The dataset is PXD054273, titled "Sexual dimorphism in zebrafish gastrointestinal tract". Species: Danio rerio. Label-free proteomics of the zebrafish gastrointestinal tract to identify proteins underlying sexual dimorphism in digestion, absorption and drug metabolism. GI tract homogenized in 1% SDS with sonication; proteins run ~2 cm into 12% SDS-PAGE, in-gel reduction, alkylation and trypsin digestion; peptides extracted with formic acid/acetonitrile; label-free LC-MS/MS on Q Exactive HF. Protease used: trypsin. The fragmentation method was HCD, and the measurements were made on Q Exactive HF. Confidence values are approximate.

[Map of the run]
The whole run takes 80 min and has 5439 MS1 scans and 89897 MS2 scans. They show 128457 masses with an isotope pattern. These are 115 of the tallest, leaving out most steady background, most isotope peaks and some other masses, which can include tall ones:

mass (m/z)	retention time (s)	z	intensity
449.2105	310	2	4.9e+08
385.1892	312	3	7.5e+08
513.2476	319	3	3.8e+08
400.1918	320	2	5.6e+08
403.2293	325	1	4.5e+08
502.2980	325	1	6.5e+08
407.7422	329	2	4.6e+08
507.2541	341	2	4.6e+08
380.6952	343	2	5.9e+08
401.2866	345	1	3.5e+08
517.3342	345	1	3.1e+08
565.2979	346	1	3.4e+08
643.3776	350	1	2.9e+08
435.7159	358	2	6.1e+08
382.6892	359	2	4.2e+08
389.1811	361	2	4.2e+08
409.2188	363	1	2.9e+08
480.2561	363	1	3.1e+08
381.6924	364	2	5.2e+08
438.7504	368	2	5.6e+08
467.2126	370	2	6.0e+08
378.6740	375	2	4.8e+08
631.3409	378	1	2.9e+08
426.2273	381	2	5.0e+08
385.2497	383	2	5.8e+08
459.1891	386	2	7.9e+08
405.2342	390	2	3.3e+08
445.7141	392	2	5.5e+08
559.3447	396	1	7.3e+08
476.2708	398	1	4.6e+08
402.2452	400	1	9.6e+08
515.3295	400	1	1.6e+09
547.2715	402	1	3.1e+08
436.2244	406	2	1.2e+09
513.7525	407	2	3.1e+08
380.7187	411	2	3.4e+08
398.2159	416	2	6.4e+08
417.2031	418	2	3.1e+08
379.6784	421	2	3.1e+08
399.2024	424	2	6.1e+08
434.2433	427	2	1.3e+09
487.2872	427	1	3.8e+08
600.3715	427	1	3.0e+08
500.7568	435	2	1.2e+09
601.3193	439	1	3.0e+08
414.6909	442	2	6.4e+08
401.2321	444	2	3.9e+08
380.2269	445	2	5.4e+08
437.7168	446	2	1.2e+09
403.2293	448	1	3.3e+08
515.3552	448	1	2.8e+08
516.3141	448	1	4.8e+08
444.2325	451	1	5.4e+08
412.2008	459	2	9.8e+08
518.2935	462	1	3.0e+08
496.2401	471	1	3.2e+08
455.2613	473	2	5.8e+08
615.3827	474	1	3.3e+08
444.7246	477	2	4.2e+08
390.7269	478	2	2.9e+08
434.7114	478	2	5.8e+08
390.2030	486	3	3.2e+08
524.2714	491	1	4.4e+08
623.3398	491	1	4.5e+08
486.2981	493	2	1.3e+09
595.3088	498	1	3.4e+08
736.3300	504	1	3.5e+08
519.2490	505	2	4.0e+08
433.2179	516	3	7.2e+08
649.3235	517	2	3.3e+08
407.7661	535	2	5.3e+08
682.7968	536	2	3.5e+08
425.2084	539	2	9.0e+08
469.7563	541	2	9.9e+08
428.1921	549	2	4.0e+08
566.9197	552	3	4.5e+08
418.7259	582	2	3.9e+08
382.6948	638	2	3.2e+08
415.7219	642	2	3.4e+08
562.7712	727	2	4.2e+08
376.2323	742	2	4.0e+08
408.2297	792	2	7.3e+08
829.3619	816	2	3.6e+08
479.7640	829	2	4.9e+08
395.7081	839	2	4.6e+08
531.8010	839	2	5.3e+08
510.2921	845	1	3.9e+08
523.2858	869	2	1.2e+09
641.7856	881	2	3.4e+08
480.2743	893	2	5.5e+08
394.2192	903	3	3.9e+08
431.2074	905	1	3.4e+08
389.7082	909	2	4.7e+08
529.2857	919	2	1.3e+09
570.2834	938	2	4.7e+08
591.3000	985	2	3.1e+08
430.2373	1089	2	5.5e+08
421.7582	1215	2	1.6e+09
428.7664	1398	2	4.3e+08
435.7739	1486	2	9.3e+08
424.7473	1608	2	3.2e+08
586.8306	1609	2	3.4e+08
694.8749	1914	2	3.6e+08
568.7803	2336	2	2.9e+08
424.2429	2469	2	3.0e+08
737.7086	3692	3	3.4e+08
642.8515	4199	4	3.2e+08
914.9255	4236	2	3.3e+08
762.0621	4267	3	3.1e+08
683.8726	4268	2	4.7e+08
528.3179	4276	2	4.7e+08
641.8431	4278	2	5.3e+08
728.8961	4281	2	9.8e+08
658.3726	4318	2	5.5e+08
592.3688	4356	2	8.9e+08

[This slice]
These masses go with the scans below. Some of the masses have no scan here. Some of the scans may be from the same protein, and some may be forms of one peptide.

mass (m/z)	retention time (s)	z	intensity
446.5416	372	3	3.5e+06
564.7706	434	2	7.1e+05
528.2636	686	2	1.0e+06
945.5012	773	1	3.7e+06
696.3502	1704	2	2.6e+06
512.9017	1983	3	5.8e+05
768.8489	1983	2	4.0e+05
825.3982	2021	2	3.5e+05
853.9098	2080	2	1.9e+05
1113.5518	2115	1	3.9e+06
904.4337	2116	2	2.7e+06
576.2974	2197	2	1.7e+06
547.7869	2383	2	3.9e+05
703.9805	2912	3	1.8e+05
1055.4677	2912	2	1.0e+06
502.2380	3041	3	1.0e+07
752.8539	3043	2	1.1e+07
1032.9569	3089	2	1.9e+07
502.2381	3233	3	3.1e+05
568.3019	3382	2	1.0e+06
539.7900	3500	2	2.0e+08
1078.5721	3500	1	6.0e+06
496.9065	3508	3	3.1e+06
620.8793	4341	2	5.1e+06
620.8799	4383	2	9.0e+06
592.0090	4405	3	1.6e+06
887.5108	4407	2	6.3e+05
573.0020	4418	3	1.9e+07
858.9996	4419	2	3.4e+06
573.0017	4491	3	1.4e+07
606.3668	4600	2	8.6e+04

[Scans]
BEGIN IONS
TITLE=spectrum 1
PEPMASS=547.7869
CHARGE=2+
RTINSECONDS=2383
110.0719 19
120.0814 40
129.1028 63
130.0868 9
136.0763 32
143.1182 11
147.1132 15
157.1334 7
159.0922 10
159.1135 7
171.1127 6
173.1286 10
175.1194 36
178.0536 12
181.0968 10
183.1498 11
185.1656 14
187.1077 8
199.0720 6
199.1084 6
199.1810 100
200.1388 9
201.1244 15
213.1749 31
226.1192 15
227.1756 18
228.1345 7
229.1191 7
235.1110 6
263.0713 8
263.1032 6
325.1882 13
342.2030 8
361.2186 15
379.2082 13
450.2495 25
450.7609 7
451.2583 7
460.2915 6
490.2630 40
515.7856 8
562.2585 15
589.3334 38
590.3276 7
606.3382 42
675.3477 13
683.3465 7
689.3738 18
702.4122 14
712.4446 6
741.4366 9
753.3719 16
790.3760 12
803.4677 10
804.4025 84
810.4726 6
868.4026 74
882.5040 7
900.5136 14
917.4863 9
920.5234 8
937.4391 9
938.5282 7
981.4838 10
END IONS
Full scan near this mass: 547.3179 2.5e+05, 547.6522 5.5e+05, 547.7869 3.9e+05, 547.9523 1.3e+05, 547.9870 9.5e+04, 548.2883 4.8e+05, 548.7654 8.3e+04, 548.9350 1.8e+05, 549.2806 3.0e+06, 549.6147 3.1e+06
Peak assignments: 175.1194 y_1; 379.2082 y_3; 450.2495 y_4; 606.3382 y_6; 753.3719 y_7; 868.4026 y_8; 981.4838 y_9; 227.1756 b_2; 342.2030 b_3; 689.3738 y_7-CH4SO; 804.4025 y_8-CH4SO; 917.4863 y_9-CH4SO; 199.1810 a_2; 515.7856 p-CH4SO++; 228.1345 int(GVA); 120.0814 imm(F)
Suggested sequence: LIDM[Oxidation]GVAGFR [high]
Probable co-eluting peptide: KVPQVSTPTLVEVSR (3+, m/z 547.32): 361.2186 y_3; 490.2630 y_4; 589.3334 y_5; 702.4122 y_6; 803.4677 y_7; 900.5136 y_8; 938.5282 b_9

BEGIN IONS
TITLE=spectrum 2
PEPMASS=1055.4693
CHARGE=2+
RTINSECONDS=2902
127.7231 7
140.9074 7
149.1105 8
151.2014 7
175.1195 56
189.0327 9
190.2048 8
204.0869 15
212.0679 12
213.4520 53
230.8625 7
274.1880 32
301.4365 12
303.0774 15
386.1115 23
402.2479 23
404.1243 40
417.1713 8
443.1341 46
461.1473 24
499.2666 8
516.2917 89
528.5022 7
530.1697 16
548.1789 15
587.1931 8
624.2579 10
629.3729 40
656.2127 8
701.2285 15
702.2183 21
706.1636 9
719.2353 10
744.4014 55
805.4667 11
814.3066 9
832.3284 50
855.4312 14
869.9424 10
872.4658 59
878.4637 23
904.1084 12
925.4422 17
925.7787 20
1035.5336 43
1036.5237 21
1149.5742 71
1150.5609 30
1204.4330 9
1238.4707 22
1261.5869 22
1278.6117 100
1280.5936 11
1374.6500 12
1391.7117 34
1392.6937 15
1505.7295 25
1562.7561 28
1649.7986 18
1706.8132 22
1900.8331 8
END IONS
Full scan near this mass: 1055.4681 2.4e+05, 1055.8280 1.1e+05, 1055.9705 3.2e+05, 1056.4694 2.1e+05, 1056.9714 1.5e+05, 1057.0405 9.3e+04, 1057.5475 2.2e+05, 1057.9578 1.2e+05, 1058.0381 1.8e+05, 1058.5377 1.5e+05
Peak assignments: 175.1195 y_1; 274.1880 y_2; 402.2479 y_3; 516.2917 y_4; 629.3729 y_5; 744.4014 y_6; 872.4658 y_7; 1035.5336 y_8; 1149.5742 y_9; 1278.6117 y_10; 1391.7117 y_11; 1505.7295 y_12; 1562.7561 y_13; 1649.7986 y_14; 1706.8132 y_15; 189.0327 b_1; 303.0774 b_2; 404.1243 b_3; 461.1473 b_4; 548.1789 b_5; 719.2353 b_7; 832.3284 b_8; 1238.4707 b_11; 499.2666 y_4-NH3; 855.4312 y_7-NH3; 1261.5869 y_10-NH3; 386.1115 b_3-H2O; 443.1341 b_4-H2O; 530.1697 b_5-H2O; 587.1931 b_6-H2O; 701.2285 b_7-H2O; 702.2183 b_7-NH3; 814.3066 b_8-H2O
Suggested sequence: [Formyl]-C[Carbamidomethyl]NTGSGNIENYQDINQVR [fairly high]

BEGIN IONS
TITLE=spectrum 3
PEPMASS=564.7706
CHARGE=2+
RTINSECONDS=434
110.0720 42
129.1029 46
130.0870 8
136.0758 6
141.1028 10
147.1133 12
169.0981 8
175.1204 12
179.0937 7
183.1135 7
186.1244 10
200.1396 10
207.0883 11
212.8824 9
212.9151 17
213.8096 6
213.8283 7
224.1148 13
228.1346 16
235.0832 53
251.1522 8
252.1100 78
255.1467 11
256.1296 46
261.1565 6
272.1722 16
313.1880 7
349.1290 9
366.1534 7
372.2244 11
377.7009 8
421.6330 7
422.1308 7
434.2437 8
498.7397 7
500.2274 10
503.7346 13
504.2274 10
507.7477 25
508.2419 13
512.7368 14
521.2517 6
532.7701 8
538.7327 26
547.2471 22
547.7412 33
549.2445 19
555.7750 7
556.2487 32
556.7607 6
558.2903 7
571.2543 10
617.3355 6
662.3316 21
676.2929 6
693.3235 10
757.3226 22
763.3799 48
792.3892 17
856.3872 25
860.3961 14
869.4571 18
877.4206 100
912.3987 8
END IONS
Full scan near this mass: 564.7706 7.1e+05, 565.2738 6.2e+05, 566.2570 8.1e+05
Peak assignments: 147.1133 y_1; 261.1565 y_2; 571.2543 y_4; 757.3226 y_6; 856.3872 y_7; 521.2517 y_8++; 372.2244 b_3; 558.2903 b_5; 129.1029 y_1-H2O; 130.0870 y_1-NH3; 693.3235 y_6-CH4SO; 792.3892 y_7-CH4SO; 512.7368 y_8-NH3++; 255.1467 b_2-H2O; 256.1296 b_2-NH3; 532.7701 p-CH4SO++; 136.0758 imm(Y)
Suggested sequence: SK[Carbamidomethyl]VADYM[Oxidation]NK [medium]; alternatively [Carbamidomethyl]-SKVADYM[Oxidation]NK [very low]
Localization is not certain.

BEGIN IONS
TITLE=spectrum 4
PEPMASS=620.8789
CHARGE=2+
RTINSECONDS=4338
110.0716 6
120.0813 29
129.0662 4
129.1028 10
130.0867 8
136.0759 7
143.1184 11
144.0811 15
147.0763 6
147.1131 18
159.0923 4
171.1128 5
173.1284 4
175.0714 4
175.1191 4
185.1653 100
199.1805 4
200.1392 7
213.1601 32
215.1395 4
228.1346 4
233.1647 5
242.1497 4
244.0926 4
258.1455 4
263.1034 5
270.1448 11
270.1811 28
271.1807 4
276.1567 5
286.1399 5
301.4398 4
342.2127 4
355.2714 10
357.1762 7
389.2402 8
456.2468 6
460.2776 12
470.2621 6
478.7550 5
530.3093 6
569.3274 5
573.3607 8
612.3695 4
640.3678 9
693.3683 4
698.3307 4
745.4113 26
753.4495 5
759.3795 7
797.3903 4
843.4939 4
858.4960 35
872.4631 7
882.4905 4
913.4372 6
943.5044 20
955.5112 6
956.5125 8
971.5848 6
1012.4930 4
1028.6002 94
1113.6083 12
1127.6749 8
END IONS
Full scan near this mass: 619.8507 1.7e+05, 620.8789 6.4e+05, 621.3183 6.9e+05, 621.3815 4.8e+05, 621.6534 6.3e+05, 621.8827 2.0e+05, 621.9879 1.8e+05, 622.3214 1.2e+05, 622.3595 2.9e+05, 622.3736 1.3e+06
Peak assignments: 147.1131 y_1; 276.1567 y_2; 389.2402 y_3; 460.2776 y_4; 573.3607 y_5; 745.4113 y_6; 858.4960 y_7; 971.5848 y_8; 1028.6002 y_9; 1127.6749 y_10; 213.1601 b_2; 270.1811 b_3; 129.1028 y_1-H2O; 130.0867 y_1-NH3; 258.1455 y_2-H2O; 185.1653 a_2; 612.3695 p-NH3++; 143.1184 int(GL-CO); 171.1128 int(GL); 286.1399 int(LD[Carbamidomethyl]); 357.1762 int(D[Carbamidomethyl]LA); 456.2468 int(GLLD[Carbamidomethyl]); 470.2621 int(LD[Carbamidomethyl]LA)
Suggested sequence: LVGLLD[Carbamidomethyl]LALEK [fairly high]

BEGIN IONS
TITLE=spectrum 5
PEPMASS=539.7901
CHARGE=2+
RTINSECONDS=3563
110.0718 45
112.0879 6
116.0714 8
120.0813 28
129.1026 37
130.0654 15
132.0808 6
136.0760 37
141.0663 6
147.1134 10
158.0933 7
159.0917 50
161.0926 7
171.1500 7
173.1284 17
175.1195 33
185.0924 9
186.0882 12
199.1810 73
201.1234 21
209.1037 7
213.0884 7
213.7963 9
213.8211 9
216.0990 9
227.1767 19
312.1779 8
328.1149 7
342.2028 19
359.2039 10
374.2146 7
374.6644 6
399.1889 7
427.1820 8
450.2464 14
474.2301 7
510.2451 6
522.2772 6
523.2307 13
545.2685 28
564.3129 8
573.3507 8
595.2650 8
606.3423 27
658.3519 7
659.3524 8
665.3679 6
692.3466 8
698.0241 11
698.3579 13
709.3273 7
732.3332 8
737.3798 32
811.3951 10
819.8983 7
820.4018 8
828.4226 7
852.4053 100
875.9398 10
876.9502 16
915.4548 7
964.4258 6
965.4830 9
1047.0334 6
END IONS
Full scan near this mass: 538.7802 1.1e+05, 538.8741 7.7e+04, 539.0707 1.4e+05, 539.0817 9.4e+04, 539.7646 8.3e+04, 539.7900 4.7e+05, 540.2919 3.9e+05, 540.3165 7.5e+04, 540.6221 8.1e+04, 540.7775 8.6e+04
Relative to scan 1, this peptide measures about 15.99 Da lighter. Recurring here: that scan's b_2, b_3, y_1, y_4 and y_6. Shifted by that mass: that scan's y_7 to 737.3798, y_8 to 852.4053, y_9 to 965.4830.
Peak assignments: 175.1195 y_1; 450.2464 y_4; 606.3423 y_6; 737.3798 y_7; 852.4053 y_8; 965.4830 y_9; 227.1767 b_2; 342.2028 b_3; 158.0933 y_1-NH3; 199.1810 a_2; 112.0879 imm(R-NH3); 120.0813 imm(F)
Suggested sequence: LIDMGVAGFR [high]

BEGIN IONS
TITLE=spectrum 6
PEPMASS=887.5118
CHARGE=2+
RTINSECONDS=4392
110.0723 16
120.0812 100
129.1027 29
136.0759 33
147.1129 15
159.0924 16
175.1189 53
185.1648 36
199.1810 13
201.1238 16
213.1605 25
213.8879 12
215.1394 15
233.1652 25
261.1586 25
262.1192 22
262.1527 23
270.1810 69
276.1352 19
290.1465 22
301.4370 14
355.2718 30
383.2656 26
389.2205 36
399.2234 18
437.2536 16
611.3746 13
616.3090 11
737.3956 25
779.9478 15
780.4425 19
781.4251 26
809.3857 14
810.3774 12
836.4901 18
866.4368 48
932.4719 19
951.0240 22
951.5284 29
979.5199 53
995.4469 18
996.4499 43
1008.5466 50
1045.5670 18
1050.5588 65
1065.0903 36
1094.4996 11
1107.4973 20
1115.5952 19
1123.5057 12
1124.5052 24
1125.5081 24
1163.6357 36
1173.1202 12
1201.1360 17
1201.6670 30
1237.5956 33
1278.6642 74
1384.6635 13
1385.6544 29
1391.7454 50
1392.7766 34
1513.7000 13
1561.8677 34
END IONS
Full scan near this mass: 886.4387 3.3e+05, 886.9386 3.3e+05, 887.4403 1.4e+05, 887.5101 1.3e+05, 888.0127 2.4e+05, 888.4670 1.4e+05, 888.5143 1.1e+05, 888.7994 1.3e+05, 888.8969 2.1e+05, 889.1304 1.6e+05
Peak assignments: 175.1189 y_1; 437.2536 y_3; 737.3956 y_5; 866.4368 y_6; 979.5199 y_7; 1050.5588 y_8; 1163.6357 y_9; 1278.6642 y_10; 1391.7454 y_11; 1561.8677 y_13; 781.4251 y_13++; 213.1605 b_2; 270.1810 b_3; 383.2656 b_4; 611.3746 b_6; 185.1648 a_2; 355.2718 a_4; 399.2234 int(GLLD); 136.0759 imm(Y)
Suggested sequence: LVGLLDLALEKD[Carbamidomethyl]YVR [very low]; alternatively LVGLLDLALEK[Carbamidomethyl]DYVR [very low]
Localization is not certain.

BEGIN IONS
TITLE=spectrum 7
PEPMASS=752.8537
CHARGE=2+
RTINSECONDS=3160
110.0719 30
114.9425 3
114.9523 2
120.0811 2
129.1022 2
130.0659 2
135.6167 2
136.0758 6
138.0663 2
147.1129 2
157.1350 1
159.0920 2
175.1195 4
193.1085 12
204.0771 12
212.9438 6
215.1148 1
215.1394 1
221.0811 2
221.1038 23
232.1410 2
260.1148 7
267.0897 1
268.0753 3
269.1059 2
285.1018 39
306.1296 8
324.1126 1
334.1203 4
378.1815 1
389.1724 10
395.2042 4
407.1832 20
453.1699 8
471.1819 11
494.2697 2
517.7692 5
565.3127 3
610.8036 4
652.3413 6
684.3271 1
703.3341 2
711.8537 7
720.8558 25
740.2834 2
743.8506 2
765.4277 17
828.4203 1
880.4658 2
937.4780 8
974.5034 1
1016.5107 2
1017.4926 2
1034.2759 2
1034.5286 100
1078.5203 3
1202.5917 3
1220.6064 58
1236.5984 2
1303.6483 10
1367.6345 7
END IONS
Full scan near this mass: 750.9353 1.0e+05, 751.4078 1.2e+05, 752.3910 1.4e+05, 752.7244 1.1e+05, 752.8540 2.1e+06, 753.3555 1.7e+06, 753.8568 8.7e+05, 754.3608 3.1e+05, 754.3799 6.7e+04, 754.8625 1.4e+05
Peak assignments: 175.1195 y_1; 232.1410 y_2; 395.2042 y_3; 494.2697 y_4; 565.3127 y_5; 652.3413 y_6; 765.4277 y_7; 937.4780 y_9; 1034.5286 y_10; 517.7692 y_10++; 1220.6064 y_11; 610.8036 y_11++; 1367.6345 y_12; 684.3271 y_12++; 285.1018 b_2; 471.1819 b_3; 740.2834 b_6; 215.1148 y_2-NH3; 378.1815 y_3-NH3; 1016.5107 y_10-H2O; 1017.4926 y_10-NH3; 1202.5917 y_11-H2O; 1303.6483 y_12-CH4SO; 221.1038 b_2-CH4SO; 267.0897 b_2-H2O; 407.1832 b_3-CH4SO; 453.1699 b_3-H2O; 720.8558 p-CH4SO++; 743.8506 p-H2O++; 306.1296 int(M[Oxidation]W-CO); 334.1203 int(M[Oxidation]W); 110.0719 imm(H); 136.0758 imm(Y); 159.0920 imm(W)
Suggested sequence: HM[Oxidation]WPGDLSAVYGR [high]

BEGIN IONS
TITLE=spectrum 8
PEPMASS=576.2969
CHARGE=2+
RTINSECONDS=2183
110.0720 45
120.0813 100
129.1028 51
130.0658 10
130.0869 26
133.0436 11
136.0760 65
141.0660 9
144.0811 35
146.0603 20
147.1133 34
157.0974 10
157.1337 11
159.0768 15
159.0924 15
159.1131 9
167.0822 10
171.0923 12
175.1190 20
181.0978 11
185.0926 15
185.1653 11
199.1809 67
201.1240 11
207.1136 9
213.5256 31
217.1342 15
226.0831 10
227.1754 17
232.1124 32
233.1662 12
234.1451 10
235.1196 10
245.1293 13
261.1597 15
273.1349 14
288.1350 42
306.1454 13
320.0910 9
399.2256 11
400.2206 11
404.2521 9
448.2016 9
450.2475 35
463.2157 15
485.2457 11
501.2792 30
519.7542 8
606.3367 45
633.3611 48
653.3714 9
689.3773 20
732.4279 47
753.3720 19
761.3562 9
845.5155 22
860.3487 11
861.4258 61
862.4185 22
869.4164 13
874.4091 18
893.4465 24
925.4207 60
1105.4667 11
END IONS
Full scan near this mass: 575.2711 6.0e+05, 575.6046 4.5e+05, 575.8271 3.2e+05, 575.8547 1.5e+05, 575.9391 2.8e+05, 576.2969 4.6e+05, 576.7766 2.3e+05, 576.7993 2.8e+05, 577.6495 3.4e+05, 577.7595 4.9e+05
Relative to scan 1, the neutral mass is about 57.02 Da heavier. Shared peaks include that scan's b_2, y_1, y_4, y_6 and y_7. Shifted by that mass: that scan's b_3 to 399.2256, y_8 to 925.4207.
Peak assignments: 175.1190 y_1; 450.2475 y_4; 606.3367 y_6; 753.3720 y_7; 925.4207 y_8; 463.2157 y_8++; 519.7542 y_9++; 227.1754 b_2; 399.2256 b_3; 689.3773 y_7-CH4SO; 861.4258 y_8-CH4SO; 199.1809 a_2; 120.0813 imm(F)
Suggested sequence: LID[Carbamidomethyl]M[Oxidation]GVAGFR [fairly high]

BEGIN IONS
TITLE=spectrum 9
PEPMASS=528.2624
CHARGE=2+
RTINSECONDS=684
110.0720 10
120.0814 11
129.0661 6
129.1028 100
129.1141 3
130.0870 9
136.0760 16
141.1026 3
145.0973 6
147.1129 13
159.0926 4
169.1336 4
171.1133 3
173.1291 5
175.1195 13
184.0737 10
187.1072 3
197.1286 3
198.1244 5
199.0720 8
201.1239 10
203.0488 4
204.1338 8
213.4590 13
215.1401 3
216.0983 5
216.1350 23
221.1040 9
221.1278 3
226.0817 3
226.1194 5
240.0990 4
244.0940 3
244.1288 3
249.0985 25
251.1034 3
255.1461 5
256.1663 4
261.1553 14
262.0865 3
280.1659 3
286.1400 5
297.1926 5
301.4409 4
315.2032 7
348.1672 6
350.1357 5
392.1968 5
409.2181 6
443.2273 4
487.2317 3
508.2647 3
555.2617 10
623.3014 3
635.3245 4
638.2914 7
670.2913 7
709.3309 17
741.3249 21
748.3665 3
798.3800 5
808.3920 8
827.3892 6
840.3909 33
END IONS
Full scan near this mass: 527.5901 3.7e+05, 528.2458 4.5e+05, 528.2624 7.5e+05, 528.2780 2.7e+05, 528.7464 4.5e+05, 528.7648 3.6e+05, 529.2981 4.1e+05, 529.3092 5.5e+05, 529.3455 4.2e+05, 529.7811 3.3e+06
Peak assignments: 147.1129 y_1; 261.1553 y_2; 392.1968 y_3; 555.2617 y_4; 670.2913 y_5; 741.3249 y_6; 840.3909 y_7; 216.1350 b_2; 315.2032 b_3; 129.1028 y_1-H2O; 130.0870 y_1-NH3; 244.1288 y_2-NH3; 198.1244 b_2-H2O; 297.1926 b_3-H2O; 286.1400 int(VAD); 350.1357 int(ADY); 136.0760 imm(Y)
Suggested sequence: SKVADYMNK [high]

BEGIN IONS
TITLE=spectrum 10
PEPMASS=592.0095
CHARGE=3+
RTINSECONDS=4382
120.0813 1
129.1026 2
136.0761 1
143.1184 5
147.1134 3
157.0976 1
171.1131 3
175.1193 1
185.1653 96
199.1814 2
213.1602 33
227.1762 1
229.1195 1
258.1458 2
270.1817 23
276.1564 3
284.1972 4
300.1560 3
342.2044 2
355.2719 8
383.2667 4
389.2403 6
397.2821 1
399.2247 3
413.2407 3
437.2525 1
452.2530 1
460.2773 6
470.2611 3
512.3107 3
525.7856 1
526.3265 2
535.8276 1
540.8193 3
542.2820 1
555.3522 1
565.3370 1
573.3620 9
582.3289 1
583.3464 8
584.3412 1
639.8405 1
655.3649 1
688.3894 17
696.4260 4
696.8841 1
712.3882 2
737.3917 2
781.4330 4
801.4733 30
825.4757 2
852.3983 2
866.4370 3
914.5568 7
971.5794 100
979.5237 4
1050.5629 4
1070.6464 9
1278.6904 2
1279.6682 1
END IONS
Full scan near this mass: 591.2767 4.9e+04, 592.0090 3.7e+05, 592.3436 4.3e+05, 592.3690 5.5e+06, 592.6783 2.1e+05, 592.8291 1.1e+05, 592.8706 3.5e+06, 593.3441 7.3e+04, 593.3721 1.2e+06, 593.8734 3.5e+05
Peak assignments: 175.1193 y_1; 437.2525 y_3; 737.3917 y_5; 866.4370 y_6; 979.5237 y_7; 1050.5629 y_8; 525.7856 y_8++; 582.3289 y_9++; 639.8405 y_10++; 781.4330 y_13++; 213.1602 b_2; 270.1817 b_3; 383.2667 b_4; 185.1653 a_2; 355.2719 a_4; 129.1026 int(VG-CO); 143.1184 int(GL-CO); 157.0976 int(VG); 171.1131 int(GL); 199.1814 int(LL-CO); 227.1762 int(LL); 229.1195 int(LD); 258.1458 int(EK); 284.1972 int(GLL); 300.1560 int(DLA); 342.2044 int(LLD); 399.2247 int(GLLD); 413.2407 int(LDLA); 136.0761 imm(Y)
Suggested sequence: LVGLLDLALEKD[Carbamidomethyl]YVR [very low]; alternatively LVGLLDLALEK[Carbamidomethyl]DYVR [very low]
Localization is not certain.

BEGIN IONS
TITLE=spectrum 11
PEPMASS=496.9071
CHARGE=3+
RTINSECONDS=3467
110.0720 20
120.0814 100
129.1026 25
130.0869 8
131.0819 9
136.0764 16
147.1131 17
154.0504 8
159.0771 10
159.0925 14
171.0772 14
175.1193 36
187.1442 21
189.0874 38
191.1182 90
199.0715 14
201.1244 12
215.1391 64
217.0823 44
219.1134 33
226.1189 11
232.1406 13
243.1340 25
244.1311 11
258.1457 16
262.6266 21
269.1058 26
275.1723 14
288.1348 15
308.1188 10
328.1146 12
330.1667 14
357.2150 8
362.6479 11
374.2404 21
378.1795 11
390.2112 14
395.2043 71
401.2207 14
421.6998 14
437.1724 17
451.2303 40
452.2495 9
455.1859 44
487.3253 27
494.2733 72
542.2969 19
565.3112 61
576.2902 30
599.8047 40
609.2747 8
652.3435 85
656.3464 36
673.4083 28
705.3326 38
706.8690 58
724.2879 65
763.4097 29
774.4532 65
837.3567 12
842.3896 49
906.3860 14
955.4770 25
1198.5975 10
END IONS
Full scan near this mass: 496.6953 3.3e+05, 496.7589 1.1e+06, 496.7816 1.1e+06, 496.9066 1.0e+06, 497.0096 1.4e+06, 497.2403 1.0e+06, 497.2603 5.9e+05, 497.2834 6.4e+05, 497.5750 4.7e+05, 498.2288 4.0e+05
Compared with scan 7, the neutral mass is about 15.99 Da lighter. Shared peaks include that scan's y_1, y_2, y_3, y_4, y_5 and y_6. Shifted by that mass: that scan's b_2 to 269.1058, b_3 to 455.1859, b_6 to 724.2879.
Peak assignments: 175.1193 y_1; 232.1406 y_2; 395.2043 y_3; 494.2733 y_4; 565.3112 y_5; 652.3435 y_6; 269.1058 b_2; 455.1859 b_3; 724.2879 b_6; 362.6479 b_6++; 378.1795 y_3-NH3; 437.1724 b_3-H2O; 906.3860 b_8-H2O; 258.1457 int(SAV); 110.0720 imm(H); 136.0764 imm(Y); 159.0925 imm(W)
Suggested sequence: HMWPGDLSAVYGR [high]
Probable co-eluting peptide: LESELTIDKLHEWTNR (4+, m/z 496.76): 243.1340 b_2; 330.1667 b_3; 390.2112 y_3; 576.2902 y_4; 705.3326 y_5; 842.3896 y_6; 955.4770 y_7; 1198.5975 y_9

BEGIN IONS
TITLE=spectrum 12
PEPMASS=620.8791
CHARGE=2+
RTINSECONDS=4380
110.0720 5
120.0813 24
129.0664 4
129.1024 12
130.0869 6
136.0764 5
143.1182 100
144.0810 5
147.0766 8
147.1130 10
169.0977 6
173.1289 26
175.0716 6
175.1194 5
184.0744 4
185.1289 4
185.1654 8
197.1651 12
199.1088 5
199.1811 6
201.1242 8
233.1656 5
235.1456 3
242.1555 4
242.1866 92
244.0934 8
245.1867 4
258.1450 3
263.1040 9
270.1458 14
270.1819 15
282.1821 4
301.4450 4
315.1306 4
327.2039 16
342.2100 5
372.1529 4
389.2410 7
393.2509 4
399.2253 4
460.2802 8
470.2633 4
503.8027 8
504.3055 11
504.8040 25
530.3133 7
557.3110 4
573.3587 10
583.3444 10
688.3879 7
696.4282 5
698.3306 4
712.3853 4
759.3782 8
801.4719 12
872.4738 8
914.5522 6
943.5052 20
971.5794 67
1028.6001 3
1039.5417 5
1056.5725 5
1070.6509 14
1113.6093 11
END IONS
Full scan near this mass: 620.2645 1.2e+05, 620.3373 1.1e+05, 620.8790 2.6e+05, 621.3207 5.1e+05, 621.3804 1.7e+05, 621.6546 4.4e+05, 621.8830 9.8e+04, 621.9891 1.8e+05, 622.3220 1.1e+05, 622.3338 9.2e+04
The same precursor as scan 4. A modification may sit on another residue here, which would move the fragments between the two sites. Shared peaks include that scan's y_1, y_3, y_4 and y_5.
Peak assignments: 147.1130 y_1; 389.2410 y_3; 460.2802 y_4; 573.3587 y_5; 688.3879 y_6; 801.4719 y_7; 914.5522 y_8; 971.5794 y_9; 1070.6509 y_10; 270.1819 b_2; 327.2039 b_3; 129.1024 y_1-H2O; 130.0869 y_1-NH3; 258.1450 y_2-H2O; 143.1182 a_1; 242.1866 a_2; 185.1289 int(LA); 399.2253 int(GLLD)
Suggested sequence: [Carbamidomethyl]-LVGLLDLALEK [medium]

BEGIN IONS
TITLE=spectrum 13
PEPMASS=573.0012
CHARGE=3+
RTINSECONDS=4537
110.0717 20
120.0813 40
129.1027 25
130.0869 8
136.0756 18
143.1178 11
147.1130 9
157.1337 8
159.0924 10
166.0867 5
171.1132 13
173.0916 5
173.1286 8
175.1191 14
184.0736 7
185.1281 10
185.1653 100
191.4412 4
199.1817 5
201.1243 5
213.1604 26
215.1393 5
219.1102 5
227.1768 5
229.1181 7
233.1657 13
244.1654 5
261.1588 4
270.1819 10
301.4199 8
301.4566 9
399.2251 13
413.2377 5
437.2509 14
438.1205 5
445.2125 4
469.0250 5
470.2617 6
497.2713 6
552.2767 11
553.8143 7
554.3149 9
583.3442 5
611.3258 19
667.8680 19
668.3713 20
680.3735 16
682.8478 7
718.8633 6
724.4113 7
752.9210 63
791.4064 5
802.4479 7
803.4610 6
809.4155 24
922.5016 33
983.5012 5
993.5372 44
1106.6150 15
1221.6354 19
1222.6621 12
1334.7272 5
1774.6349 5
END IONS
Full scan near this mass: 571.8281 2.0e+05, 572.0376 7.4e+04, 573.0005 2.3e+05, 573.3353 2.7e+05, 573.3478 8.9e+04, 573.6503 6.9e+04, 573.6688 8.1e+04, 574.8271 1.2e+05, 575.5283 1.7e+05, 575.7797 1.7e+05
Compared with scan 4, the neutral mass is about 476.24 Da heavier. The peaks in common include scan 4's b_2 and b_3. Shifted by that mass: that scan's y_6 to 1221.6354 (y_10 here), y_7 to 1334.7272 (y_11 here).
Peak assignments: 175.1191 y_1; 437.2509 y_3; 552.2767 y_4; 680.3735 y_5; 809.4155 y_6; 922.5016 y_7; 993.5372 y_8; 497.2713 y_8++; 1106.6150 y_9; 553.8143 y_9++; 1221.6354 y_10; 611.3258 y_10++; 1334.7272 y_11; 667.8680 y_11++; 724.4113 y_12++; 752.9210 y_13++; 802.4479 y_14++; 213.1604 b_2; 270.1819 b_3; 791.4064 y_6-H2O; 185.1653 a_2; 143.1178 int(GL-CO); 157.1337 int(LA-CO); 171.1132 int(GL); 185.1281 int(LA); 199.1817 int(LL-CO); 201.1243 int(LD-CO); 227.1768 int(LL); 229.1181 int(LD); 399.2251 int(GLLD); 413.2377 int(LDLA); 136.0756 imm(Y); 554.3149 y_9++ 13C; 668.3713 y_11++ 13C
Suggested sequence: LVGLLDLALEKDYVR [high]

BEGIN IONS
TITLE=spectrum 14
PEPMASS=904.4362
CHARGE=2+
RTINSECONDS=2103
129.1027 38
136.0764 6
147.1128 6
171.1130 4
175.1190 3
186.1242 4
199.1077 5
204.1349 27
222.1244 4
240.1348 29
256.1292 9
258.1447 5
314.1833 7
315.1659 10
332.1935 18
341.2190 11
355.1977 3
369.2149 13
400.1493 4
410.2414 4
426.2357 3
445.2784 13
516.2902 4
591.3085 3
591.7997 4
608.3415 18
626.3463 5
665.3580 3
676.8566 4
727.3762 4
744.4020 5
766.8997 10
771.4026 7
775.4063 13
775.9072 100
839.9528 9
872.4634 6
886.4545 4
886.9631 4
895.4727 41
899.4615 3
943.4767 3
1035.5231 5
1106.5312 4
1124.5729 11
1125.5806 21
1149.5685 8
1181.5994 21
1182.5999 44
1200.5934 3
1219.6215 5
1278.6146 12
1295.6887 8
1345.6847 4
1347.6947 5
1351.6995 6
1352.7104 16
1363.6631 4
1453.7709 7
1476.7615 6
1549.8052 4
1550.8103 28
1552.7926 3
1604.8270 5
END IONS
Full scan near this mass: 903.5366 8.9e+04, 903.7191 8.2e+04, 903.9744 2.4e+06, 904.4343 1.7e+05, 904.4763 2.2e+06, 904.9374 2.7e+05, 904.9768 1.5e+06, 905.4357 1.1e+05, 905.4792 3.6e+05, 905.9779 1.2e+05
Relative to scan 2, the neutral mass is about 302.07 Da lighter. Recurring here: that scan's y_1, y_4, y_6, y_7, y_8, y_9 and y_10.
Peak assignments: 175.1190 y_1; 516.2902 y_4; 744.4020 y_6; 872.4634 y_7; 1035.5231 y_8; 1149.5685 y_9; 1278.6146 y_10; 727.3762 y_6-NH3; 400.1493 b_5-NH3; 136.0764 imm(Y)
Suggested sequence: TGSGNIENYQDINQVR [fairly high]

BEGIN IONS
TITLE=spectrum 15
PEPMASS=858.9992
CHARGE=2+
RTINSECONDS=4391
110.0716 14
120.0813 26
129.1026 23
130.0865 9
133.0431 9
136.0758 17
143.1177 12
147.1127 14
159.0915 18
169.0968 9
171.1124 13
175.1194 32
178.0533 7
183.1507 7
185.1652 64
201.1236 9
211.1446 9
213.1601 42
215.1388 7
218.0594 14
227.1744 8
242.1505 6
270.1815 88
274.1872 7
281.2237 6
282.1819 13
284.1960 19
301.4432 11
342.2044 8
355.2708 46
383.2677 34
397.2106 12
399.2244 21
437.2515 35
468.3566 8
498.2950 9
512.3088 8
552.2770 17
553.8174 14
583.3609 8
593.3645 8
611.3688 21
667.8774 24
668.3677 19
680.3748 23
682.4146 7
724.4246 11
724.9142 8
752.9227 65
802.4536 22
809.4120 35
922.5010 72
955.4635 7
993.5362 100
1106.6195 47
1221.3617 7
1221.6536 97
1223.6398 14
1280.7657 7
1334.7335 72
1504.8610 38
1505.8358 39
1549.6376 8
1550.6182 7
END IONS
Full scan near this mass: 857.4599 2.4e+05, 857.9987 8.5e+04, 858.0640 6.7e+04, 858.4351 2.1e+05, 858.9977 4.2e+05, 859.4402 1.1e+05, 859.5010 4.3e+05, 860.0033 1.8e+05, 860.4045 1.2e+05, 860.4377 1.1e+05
Same neutral mass as scan 13, at another charge, but 2 min earlier. Recurring here: scan 13's y_9, y_9++, y_10, y_11, y_11++, y_12++, y_13++ and y_14++.
Peak assignments: 175.1194 y_1; 274.1872 y_2; 437.2515 y_3; 552.2770 y_4; 680.3748 y_5; 809.4120 y_6; 922.5010 y_7; 993.5362 y_8; 1106.6195 y_9; 553.8174 y_9++; 1221.6536 y_10; 1334.7335 y_11; 667.8774 y_11++; 724.4246 y_12++; 1504.8610 y_13; 752.9227 y_13++; 802.4536 y_14++; 213.1601 b_2; 270.1815 b_3; 383.2677 b_4; 611.3688 b_6; 583.3609 b_11++; 1280.7657 b_12; 593.3645 b_6-H2O; 185.1652 a_2; 355.2708 a_4; 143.1177 int(GL-CO); 171.1124 int(GL); 227.1744 int(LL); 284.1960 int(GLL); 342.2044 int(LLD); 399.2244 int(GLLD); 136.0758 imm(Y)
Suggested sequence: LVGLLDLALEKDYVR [high]

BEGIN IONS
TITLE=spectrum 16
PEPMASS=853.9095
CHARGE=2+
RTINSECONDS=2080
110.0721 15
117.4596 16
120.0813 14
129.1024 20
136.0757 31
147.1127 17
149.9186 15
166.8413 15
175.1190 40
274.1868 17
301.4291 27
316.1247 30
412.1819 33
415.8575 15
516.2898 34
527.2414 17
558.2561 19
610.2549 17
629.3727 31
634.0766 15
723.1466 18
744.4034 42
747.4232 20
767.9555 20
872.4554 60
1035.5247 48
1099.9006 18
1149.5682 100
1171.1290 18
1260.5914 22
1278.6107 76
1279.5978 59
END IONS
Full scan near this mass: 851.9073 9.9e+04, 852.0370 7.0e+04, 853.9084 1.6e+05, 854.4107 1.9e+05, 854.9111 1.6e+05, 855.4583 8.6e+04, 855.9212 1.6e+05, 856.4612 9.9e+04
Against scan 14, the neutral mass is about 101.05 Da lighter. The peaks in common include scan 14's y_1, y_4, y_6, y_7, y_8, y_9 and y_10.
Peak assignments: 175.1190 y_1; 274.1868 y_2; 516.2898 y_4; 629.3727 y_5; 744.4034 y_6; 872.4554 y_7; 1035.5247 y_8; 1149.5682 y_9; 1278.6107 y_10; 316.1247 b_4; 558.2561 b_6; 1260.5914 y_10-H2O; 412.1819 b_5-NH3; 136.0757 imm(Y)
Suggested sequence: GSGNIENYQDINQVR [high]

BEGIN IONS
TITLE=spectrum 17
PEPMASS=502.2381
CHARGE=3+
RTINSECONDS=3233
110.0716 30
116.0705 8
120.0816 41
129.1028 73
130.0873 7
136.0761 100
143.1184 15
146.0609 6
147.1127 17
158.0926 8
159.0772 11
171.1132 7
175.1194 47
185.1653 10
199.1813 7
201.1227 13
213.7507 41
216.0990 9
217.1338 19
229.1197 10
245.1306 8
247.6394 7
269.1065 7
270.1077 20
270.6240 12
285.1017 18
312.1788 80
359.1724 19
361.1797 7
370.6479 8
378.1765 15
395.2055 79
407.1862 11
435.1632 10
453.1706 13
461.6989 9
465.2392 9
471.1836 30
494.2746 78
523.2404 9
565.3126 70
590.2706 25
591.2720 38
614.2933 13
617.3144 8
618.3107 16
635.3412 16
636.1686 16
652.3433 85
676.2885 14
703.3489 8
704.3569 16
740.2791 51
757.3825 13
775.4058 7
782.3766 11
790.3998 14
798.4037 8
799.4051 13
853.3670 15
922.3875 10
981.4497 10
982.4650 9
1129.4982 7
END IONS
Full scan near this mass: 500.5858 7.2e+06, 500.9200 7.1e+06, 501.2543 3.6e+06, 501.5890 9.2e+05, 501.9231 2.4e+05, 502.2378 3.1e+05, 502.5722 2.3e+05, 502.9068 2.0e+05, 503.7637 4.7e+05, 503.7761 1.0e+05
Same neutral mass as scan 7, in a different charge state. The peaks in common include that scan's b_2, b_3, b_6, y_1, y_3, y_4, y_5 and y_6.
Peak assignments: 175.1194 y_1; 395.2055 y_3; 494.2746 y_4; 247.6394 y_4++; 565.3126 y_5; 652.3433 y_6; 285.1017 b_2; 471.1836 b_3; 740.2791 b_6; 370.6479 b_6++; 853.3670 b_7; 158.0926 y_1-NH3; 378.1765 y_3-NH3; 407.1862 b_3-CH4SO; 453.1706 b_3-H2O; 676.2885 b_6-CH4SO; 922.3875 b_8-H2O; 461.6989 b_8-H2O++; 143.1184 int(AV-CO); 159.0772 int(SA); 171.1132 int(AV); 201.1227 int(LS); 229.1197 int(DL); 270.1077 int(PGD); 110.0716 imm(H); 136.0761 imm(Y)
Suggested sequence: HM[Oxidation]WPGDLSAVYGR [high]

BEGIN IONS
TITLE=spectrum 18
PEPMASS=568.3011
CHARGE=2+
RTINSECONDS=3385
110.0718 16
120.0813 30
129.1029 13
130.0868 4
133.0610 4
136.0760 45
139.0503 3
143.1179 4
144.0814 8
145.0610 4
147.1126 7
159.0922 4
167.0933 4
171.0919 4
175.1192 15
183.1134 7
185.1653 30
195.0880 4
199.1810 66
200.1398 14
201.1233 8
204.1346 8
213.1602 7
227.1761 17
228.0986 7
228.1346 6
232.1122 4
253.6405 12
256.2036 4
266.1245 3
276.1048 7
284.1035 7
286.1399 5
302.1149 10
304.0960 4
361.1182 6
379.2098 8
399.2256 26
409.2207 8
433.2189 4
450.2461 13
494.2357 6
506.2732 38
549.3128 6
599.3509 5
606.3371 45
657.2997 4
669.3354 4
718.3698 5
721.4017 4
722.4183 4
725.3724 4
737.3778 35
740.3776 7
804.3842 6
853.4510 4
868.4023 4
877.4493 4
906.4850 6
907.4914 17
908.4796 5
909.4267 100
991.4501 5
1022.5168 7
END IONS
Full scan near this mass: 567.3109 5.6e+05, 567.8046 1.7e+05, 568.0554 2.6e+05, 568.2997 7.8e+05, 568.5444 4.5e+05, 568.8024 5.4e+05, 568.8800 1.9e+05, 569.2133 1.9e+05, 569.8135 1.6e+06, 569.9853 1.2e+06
Compared with scan 5, the neutral mass is about 57.02 Da heavier. Shared peaks include that scan's b_2, y_1, y_4, y_6 and y_7. Moved by the same mass: that scan's b_3 to 399.2256, y_8 to 909.4267, y_9 to 1022.5168.
Peak assignments: 175.1192 y_1; 379.2098 y_3; 450.2461 y_4; 549.3128 y_5; 606.3371 y_6; 737.3778 y_7; 909.4267 y_8; 1022.5168 y_9; 227.1761 b_2; 399.2256 b_3; 433.2189 y_4-NH3; 199.1810 a_2; 228.1346 int(GVA); 286.1399 int(ID[Carbamidomethyl]); 304.0960 int(D[Carbamidomethyl]M); 361.1182 int(D[Carbamidomethyl]MG); 120.0813 imm(F)
Suggested sequence: LID[Carbamidomethyl]MGVAGFR [fairly high]

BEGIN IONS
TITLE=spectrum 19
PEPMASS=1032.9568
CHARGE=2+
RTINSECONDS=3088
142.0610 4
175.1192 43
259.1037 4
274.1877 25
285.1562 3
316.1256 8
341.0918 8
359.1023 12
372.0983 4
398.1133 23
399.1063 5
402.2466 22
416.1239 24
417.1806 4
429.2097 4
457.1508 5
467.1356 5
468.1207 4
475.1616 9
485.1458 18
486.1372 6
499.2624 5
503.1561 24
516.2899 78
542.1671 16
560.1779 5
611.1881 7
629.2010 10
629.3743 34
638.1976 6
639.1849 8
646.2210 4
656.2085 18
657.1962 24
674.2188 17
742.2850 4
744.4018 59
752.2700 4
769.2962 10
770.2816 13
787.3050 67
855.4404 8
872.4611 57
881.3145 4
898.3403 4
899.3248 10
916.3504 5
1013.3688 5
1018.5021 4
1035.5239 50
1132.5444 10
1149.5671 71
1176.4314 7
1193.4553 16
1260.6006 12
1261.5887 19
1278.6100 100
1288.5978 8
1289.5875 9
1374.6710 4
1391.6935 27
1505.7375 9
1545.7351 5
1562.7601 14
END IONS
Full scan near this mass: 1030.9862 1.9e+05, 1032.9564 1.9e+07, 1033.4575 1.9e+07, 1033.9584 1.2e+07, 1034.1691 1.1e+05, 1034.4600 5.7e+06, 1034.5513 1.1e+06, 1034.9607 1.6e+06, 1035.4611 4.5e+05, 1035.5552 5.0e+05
Compared with scan 2, the neutral mass is about 45.03 Da lighter. Shared peaks include scan 2's y_6, y_7, y_8, y_9, y_10, y_11, y_12 and y_13. Shifted by that mass: scan 2's b_3 to 359.1023, b_4 to 416.1239, b_5 to 503.1561, b_7 to 674.2188, b_8 to 787.3050.
Peak assignments: 175.1192 y_1; 274.1877 y_2; 402.2466 y_3; 516.2899 y_4; 629.3743 y_5; 744.4018 y_6; 872.4611 y_7; 1035.5239 y_8; 1149.5671 y_9; 1278.6100 y_10; 1391.6935 y_11; 1505.7375 y_12; 1562.7601 y_13; 359.1023 b_3; 416.1239 b_4; 503.1561 b_5; 560.1779 b_6; 674.2188 b_7; 787.3050 b_8; 916.3504 b_9; 1193.4553 b_11; 499.2624 y_4-NH3; 855.4404 y_7-NH3; 1018.5021 y_8-NH3; 1132.5444 y_9-NH3; 1260.6006 y_10-H2O; 1261.5887 y_10-NH3; 1374.6710 y_11-NH3; 1545.7351 y_13-NH3; 341.0918 b_3-H2O; 398.1133 b_4-H2O; 485.1458 b_5-H2O; 542.1671 b_6-H2O; 656.2085 b_7-H2O; 657.1962 b_7-NH3; 769.2962 b_8-H2O; 770.2816 b_8-NH3; 898.3403 b_9-H2O; 899.3248 b_9-NH3; 1013.3688 b_10-NH3; 1176.4314 b_11-NH3; 475.1616 a_5; 259.1037 int(SGN); 285.1562 int(GNI); 316.1256 int(GSGN)
Suggested sequence: C[Carbamidomethyl]N[Ammonia-loss]TGSGNIENYQDINQVR [medium]

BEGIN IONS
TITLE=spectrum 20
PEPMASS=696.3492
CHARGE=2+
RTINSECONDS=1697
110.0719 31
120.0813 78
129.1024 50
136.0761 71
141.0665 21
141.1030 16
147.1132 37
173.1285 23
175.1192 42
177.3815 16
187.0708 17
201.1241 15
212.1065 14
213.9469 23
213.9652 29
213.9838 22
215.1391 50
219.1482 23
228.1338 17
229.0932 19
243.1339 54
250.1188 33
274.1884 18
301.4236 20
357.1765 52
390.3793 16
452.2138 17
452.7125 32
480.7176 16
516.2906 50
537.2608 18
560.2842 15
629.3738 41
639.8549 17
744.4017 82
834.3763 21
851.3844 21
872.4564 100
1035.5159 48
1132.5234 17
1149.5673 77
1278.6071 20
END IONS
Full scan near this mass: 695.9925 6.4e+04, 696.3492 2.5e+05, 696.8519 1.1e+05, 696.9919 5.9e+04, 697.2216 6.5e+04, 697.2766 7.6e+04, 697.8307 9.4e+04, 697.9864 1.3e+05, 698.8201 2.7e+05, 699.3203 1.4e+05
Relative to scan 16, this peptide measures about 315.12 Da lighter. Recurring here: that scan's y_2, y_4, y_5, y_6, y_7, y_8, y_9 and y_10. Moved by the same mass: that scan's b_6 to 243.1339 (b_2 here).
Peak assignments: 175.1192 y_1; 274.1884 y_2; 516.2906 y_4; 629.3738 y_5; 744.4017 y_6; 872.4564 y_7; 1035.5159 y_8; 1149.5673 y_9; 1278.6071 y_10; 243.1339 b_2; 357.1765 b_3; 215.1391 a_2; 228.1338 int(IN); 136.0761 imm(Y)
Suggested sequence: IENYQDINQVR [high]

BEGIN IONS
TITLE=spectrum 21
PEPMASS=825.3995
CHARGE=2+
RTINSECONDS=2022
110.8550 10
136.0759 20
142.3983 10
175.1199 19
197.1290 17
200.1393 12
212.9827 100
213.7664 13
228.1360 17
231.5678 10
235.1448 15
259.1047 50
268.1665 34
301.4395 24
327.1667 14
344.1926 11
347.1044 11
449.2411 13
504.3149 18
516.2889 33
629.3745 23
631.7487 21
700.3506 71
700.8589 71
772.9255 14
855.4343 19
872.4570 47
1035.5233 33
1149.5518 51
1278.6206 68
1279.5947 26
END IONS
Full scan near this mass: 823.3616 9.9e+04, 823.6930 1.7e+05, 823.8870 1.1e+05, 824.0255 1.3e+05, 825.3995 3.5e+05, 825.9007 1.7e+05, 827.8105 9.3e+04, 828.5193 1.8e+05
Compared with scan 16, the neutral mass is about 57.02 Da lighter. Shared peaks include scan 16's y_1, y_4, y_5, y_7, y_8, y_9 and y_10. Shifted by that mass: scan 16's b_4 to 259.1047 (b_3 here).
Peak assignments: 175.1199 y_1; 516.2889 y_4; 629.3745 y_5; 872.4570 y_7; 1035.5233 y_8; 1149.5518 y_9; 1278.6206 y_10; 259.1047 b_3; 855.4343 y_7-NH3; 200.1393 int(NI-CO); 228.1360 int(NI); 136.0759 imm(Y)
Suggested sequence: SGNIENYQDINQVR [high]

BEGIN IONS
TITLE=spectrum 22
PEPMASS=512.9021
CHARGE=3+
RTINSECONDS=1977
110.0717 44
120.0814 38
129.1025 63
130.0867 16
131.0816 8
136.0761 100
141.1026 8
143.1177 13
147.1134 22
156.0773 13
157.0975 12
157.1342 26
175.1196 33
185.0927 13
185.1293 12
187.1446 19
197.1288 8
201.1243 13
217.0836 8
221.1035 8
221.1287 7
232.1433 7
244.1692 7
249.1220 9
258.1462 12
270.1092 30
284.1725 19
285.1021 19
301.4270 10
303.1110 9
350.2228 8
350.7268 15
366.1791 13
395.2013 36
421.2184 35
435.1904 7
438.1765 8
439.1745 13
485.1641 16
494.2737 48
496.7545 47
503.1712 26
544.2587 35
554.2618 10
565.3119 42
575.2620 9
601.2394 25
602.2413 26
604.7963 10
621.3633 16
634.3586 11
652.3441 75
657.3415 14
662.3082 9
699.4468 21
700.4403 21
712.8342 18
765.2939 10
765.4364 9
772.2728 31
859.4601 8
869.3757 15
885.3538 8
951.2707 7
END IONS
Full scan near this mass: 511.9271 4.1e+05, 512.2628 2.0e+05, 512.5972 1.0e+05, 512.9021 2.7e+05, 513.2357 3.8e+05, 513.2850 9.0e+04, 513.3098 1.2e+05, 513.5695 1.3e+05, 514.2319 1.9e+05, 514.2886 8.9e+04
Compared with scan 7, this peptide measures about 31.99 Da heavier. Shared peaks include scan 7's b_2, y_1, y_2, y_3, y_4, y_5, y_6 and y_7. Shifted by that mass: that scan's b_3 to 503.1712, b_6 to 772.2728.
Peak assignments: 175.1196 y_1; 232.1433 y_2; 395.2013 y_3; 494.2737 y_4; 565.3119 y_5; 652.3441 y_6; 765.4364 y_7; 285.1021 b_2; 503.1712 b_3; 772.2728 b_6; 885.3538 b_7; 221.1035 b_2-CH4SO; 439.1745 b_3-CH4SO; 485.1641 b_3-H2O; 258.1462 int(SAV); 270.1092 int(PGD); 110.0717 imm(H); 136.0761 imm(Y)
Suggested sequence: HM[Oxidation]W[Dioxidation]PGDLSAVYGR [fairly high]

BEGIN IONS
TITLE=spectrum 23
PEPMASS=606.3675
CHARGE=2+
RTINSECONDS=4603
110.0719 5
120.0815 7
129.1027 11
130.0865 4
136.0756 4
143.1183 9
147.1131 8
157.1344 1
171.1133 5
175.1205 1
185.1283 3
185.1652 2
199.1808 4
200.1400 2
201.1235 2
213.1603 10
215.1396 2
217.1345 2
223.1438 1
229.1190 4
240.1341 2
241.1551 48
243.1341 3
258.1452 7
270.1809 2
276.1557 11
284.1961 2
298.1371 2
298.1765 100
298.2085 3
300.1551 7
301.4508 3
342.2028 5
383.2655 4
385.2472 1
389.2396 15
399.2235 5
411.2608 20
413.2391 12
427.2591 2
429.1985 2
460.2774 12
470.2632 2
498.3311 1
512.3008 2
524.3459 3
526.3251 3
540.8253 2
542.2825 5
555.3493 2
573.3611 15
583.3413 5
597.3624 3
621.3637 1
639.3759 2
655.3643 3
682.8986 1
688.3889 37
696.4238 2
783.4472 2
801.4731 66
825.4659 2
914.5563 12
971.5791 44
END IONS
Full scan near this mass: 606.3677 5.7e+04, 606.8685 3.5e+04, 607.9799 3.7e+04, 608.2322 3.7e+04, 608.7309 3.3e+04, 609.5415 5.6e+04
Relative to scan 4, this peptide measures about 29.02 Da lighter. Shared peaks include that scan's y_1, y_2, y_3, y_4 and y_5. Moved by the same mass: scan 4's b_3 to 241.1551 (b_2 here).
Peak assignments: 147.1131 y_1; 276.1557 y_2; 389.2396 y_3; 460.2774 y_4; 573.3611 y_5; 688.3889 y_6; 801.4731 y_7; 914.5563 y_8; 971.5791 y_9; 241.1551 b_2; 298.1765 b_3; 411.2608 b_4; 524.3459 b_5; 639.3759 b_6; 129.1027 y_1-H2O; 130.0865 y_1-NH3; 258.1452 y_2-H2O; 555.3493 y_5-H2O; 223.1438 b_2-H2O; 621.3637 b_6-H2O; 213.1603 a_2; 270.1809 a_3; 383.2655 a_4; 597.3624 p-H2O++; 143.1183 int(GL-CO); 157.1344 int(LA-CO); 171.1133 int(GL); 185.1283 int(LA); 201.1235 int(LD-CO); 215.1396 int(LE-CO); 229.1190 int(LD); 243.1341 int(LE); 284.1961 int(GLL); 300.1551 int(DLA); 342.2028 int(LLD); 399.2235 int(GLLD); 413.2391 int(LDLA); 427.2591 int(LALE)
Suggested sequence: [Formyl]-LVGLLDLALEK [fairly high]

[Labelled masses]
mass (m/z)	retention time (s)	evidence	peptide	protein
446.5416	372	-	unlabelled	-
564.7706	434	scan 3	SK[Carbamidomethyl]VADYM[Oxidation]NK (site uncertain)	amy2a
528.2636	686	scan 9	SKVADYMNK	amy2a
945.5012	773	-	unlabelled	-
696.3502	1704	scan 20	IENYQDINQVR	amy2a
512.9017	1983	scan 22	HM[Oxidation]W[Dioxidation]PGDLSAVYGR	amy2a
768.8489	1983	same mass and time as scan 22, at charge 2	HM[Oxidation]W[Dioxidation]PGDLSAVYGR	amy2a
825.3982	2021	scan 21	SGNIENYQDINQVR	amy2a
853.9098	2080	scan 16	GSGNIENYQDINQVR	amy2a
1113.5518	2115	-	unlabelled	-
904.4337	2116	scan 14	TGSGNIENYQDINQVR	amy2a
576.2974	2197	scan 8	LID[Carbamidomethyl]M[Oxidation]GVAGFR	amy2a
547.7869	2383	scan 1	LIDM[Oxidation]GVAGFR	amy2a
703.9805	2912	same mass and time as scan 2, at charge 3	[Formyl]-C[Carbamidomethyl]NTGSGNIENYQDINQVR	amy2a
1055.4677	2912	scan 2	[Formyl]-C[Carbamidomethyl]NTGSGNIENYQDINQVR	amy2a
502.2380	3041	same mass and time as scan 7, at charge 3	HM[Oxidation]WPGDLSAVYGR	amy2a
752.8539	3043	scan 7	HM[Oxidation]WPGDLSAVYGR	amy2a
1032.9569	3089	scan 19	C[Carbamidomethyl]N[Ammonia-loss]TGSGNIENYQDINQVR (uncertain)	amy2a, if the peptide is right
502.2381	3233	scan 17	HM[Oxidation]WPGDLSAVYGR	amy2a
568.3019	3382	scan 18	LID[Carbamidomethyl]MGVAGFR	amy2a
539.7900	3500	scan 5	LIDMGVAGFR	amy2a
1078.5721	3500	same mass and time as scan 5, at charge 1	LIDMGVAGFR	amy2a
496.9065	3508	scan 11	HMWPGDLSAVYGR	amy2a
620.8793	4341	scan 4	LVGLLD[Carbamidomethyl]LALEK	amy2a
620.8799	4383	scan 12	[Carbamidomethyl]-LVGLLDLALEK (uncertain)	amy2a, if the peptide is right
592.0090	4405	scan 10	LVGLLDLALEKD[Carbamidomethyl]YVR (only a guess)	amy2a, if the peptide is right
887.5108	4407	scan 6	LVGLLDLALEKD[Carbamidomethyl]YVR (only a guess)	amy2a, if the peptide is right
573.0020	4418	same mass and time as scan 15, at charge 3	LVGLLDLALEKDYVR	amy2a
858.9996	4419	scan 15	LVGLLDLALEKDYVR	amy2a
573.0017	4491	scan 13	LVGLLDLALEKDYVR	amy2a
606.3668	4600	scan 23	[Formyl]-LVGLLDLALEK	amy2a

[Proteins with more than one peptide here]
- Scans 1, 2, 3, 4, 5, 7, 8, 9, 11, 13, 14, 15, 16, 17, 18, 20, 21, 22 and 23: 10 peptides of Alpha-amylase (amy2a, Q6P5J0). These scans cover residues 156-173, 177-210 and 216-228 of its 512 residues. Scans 6, 10, 12 and 19 may belong here too.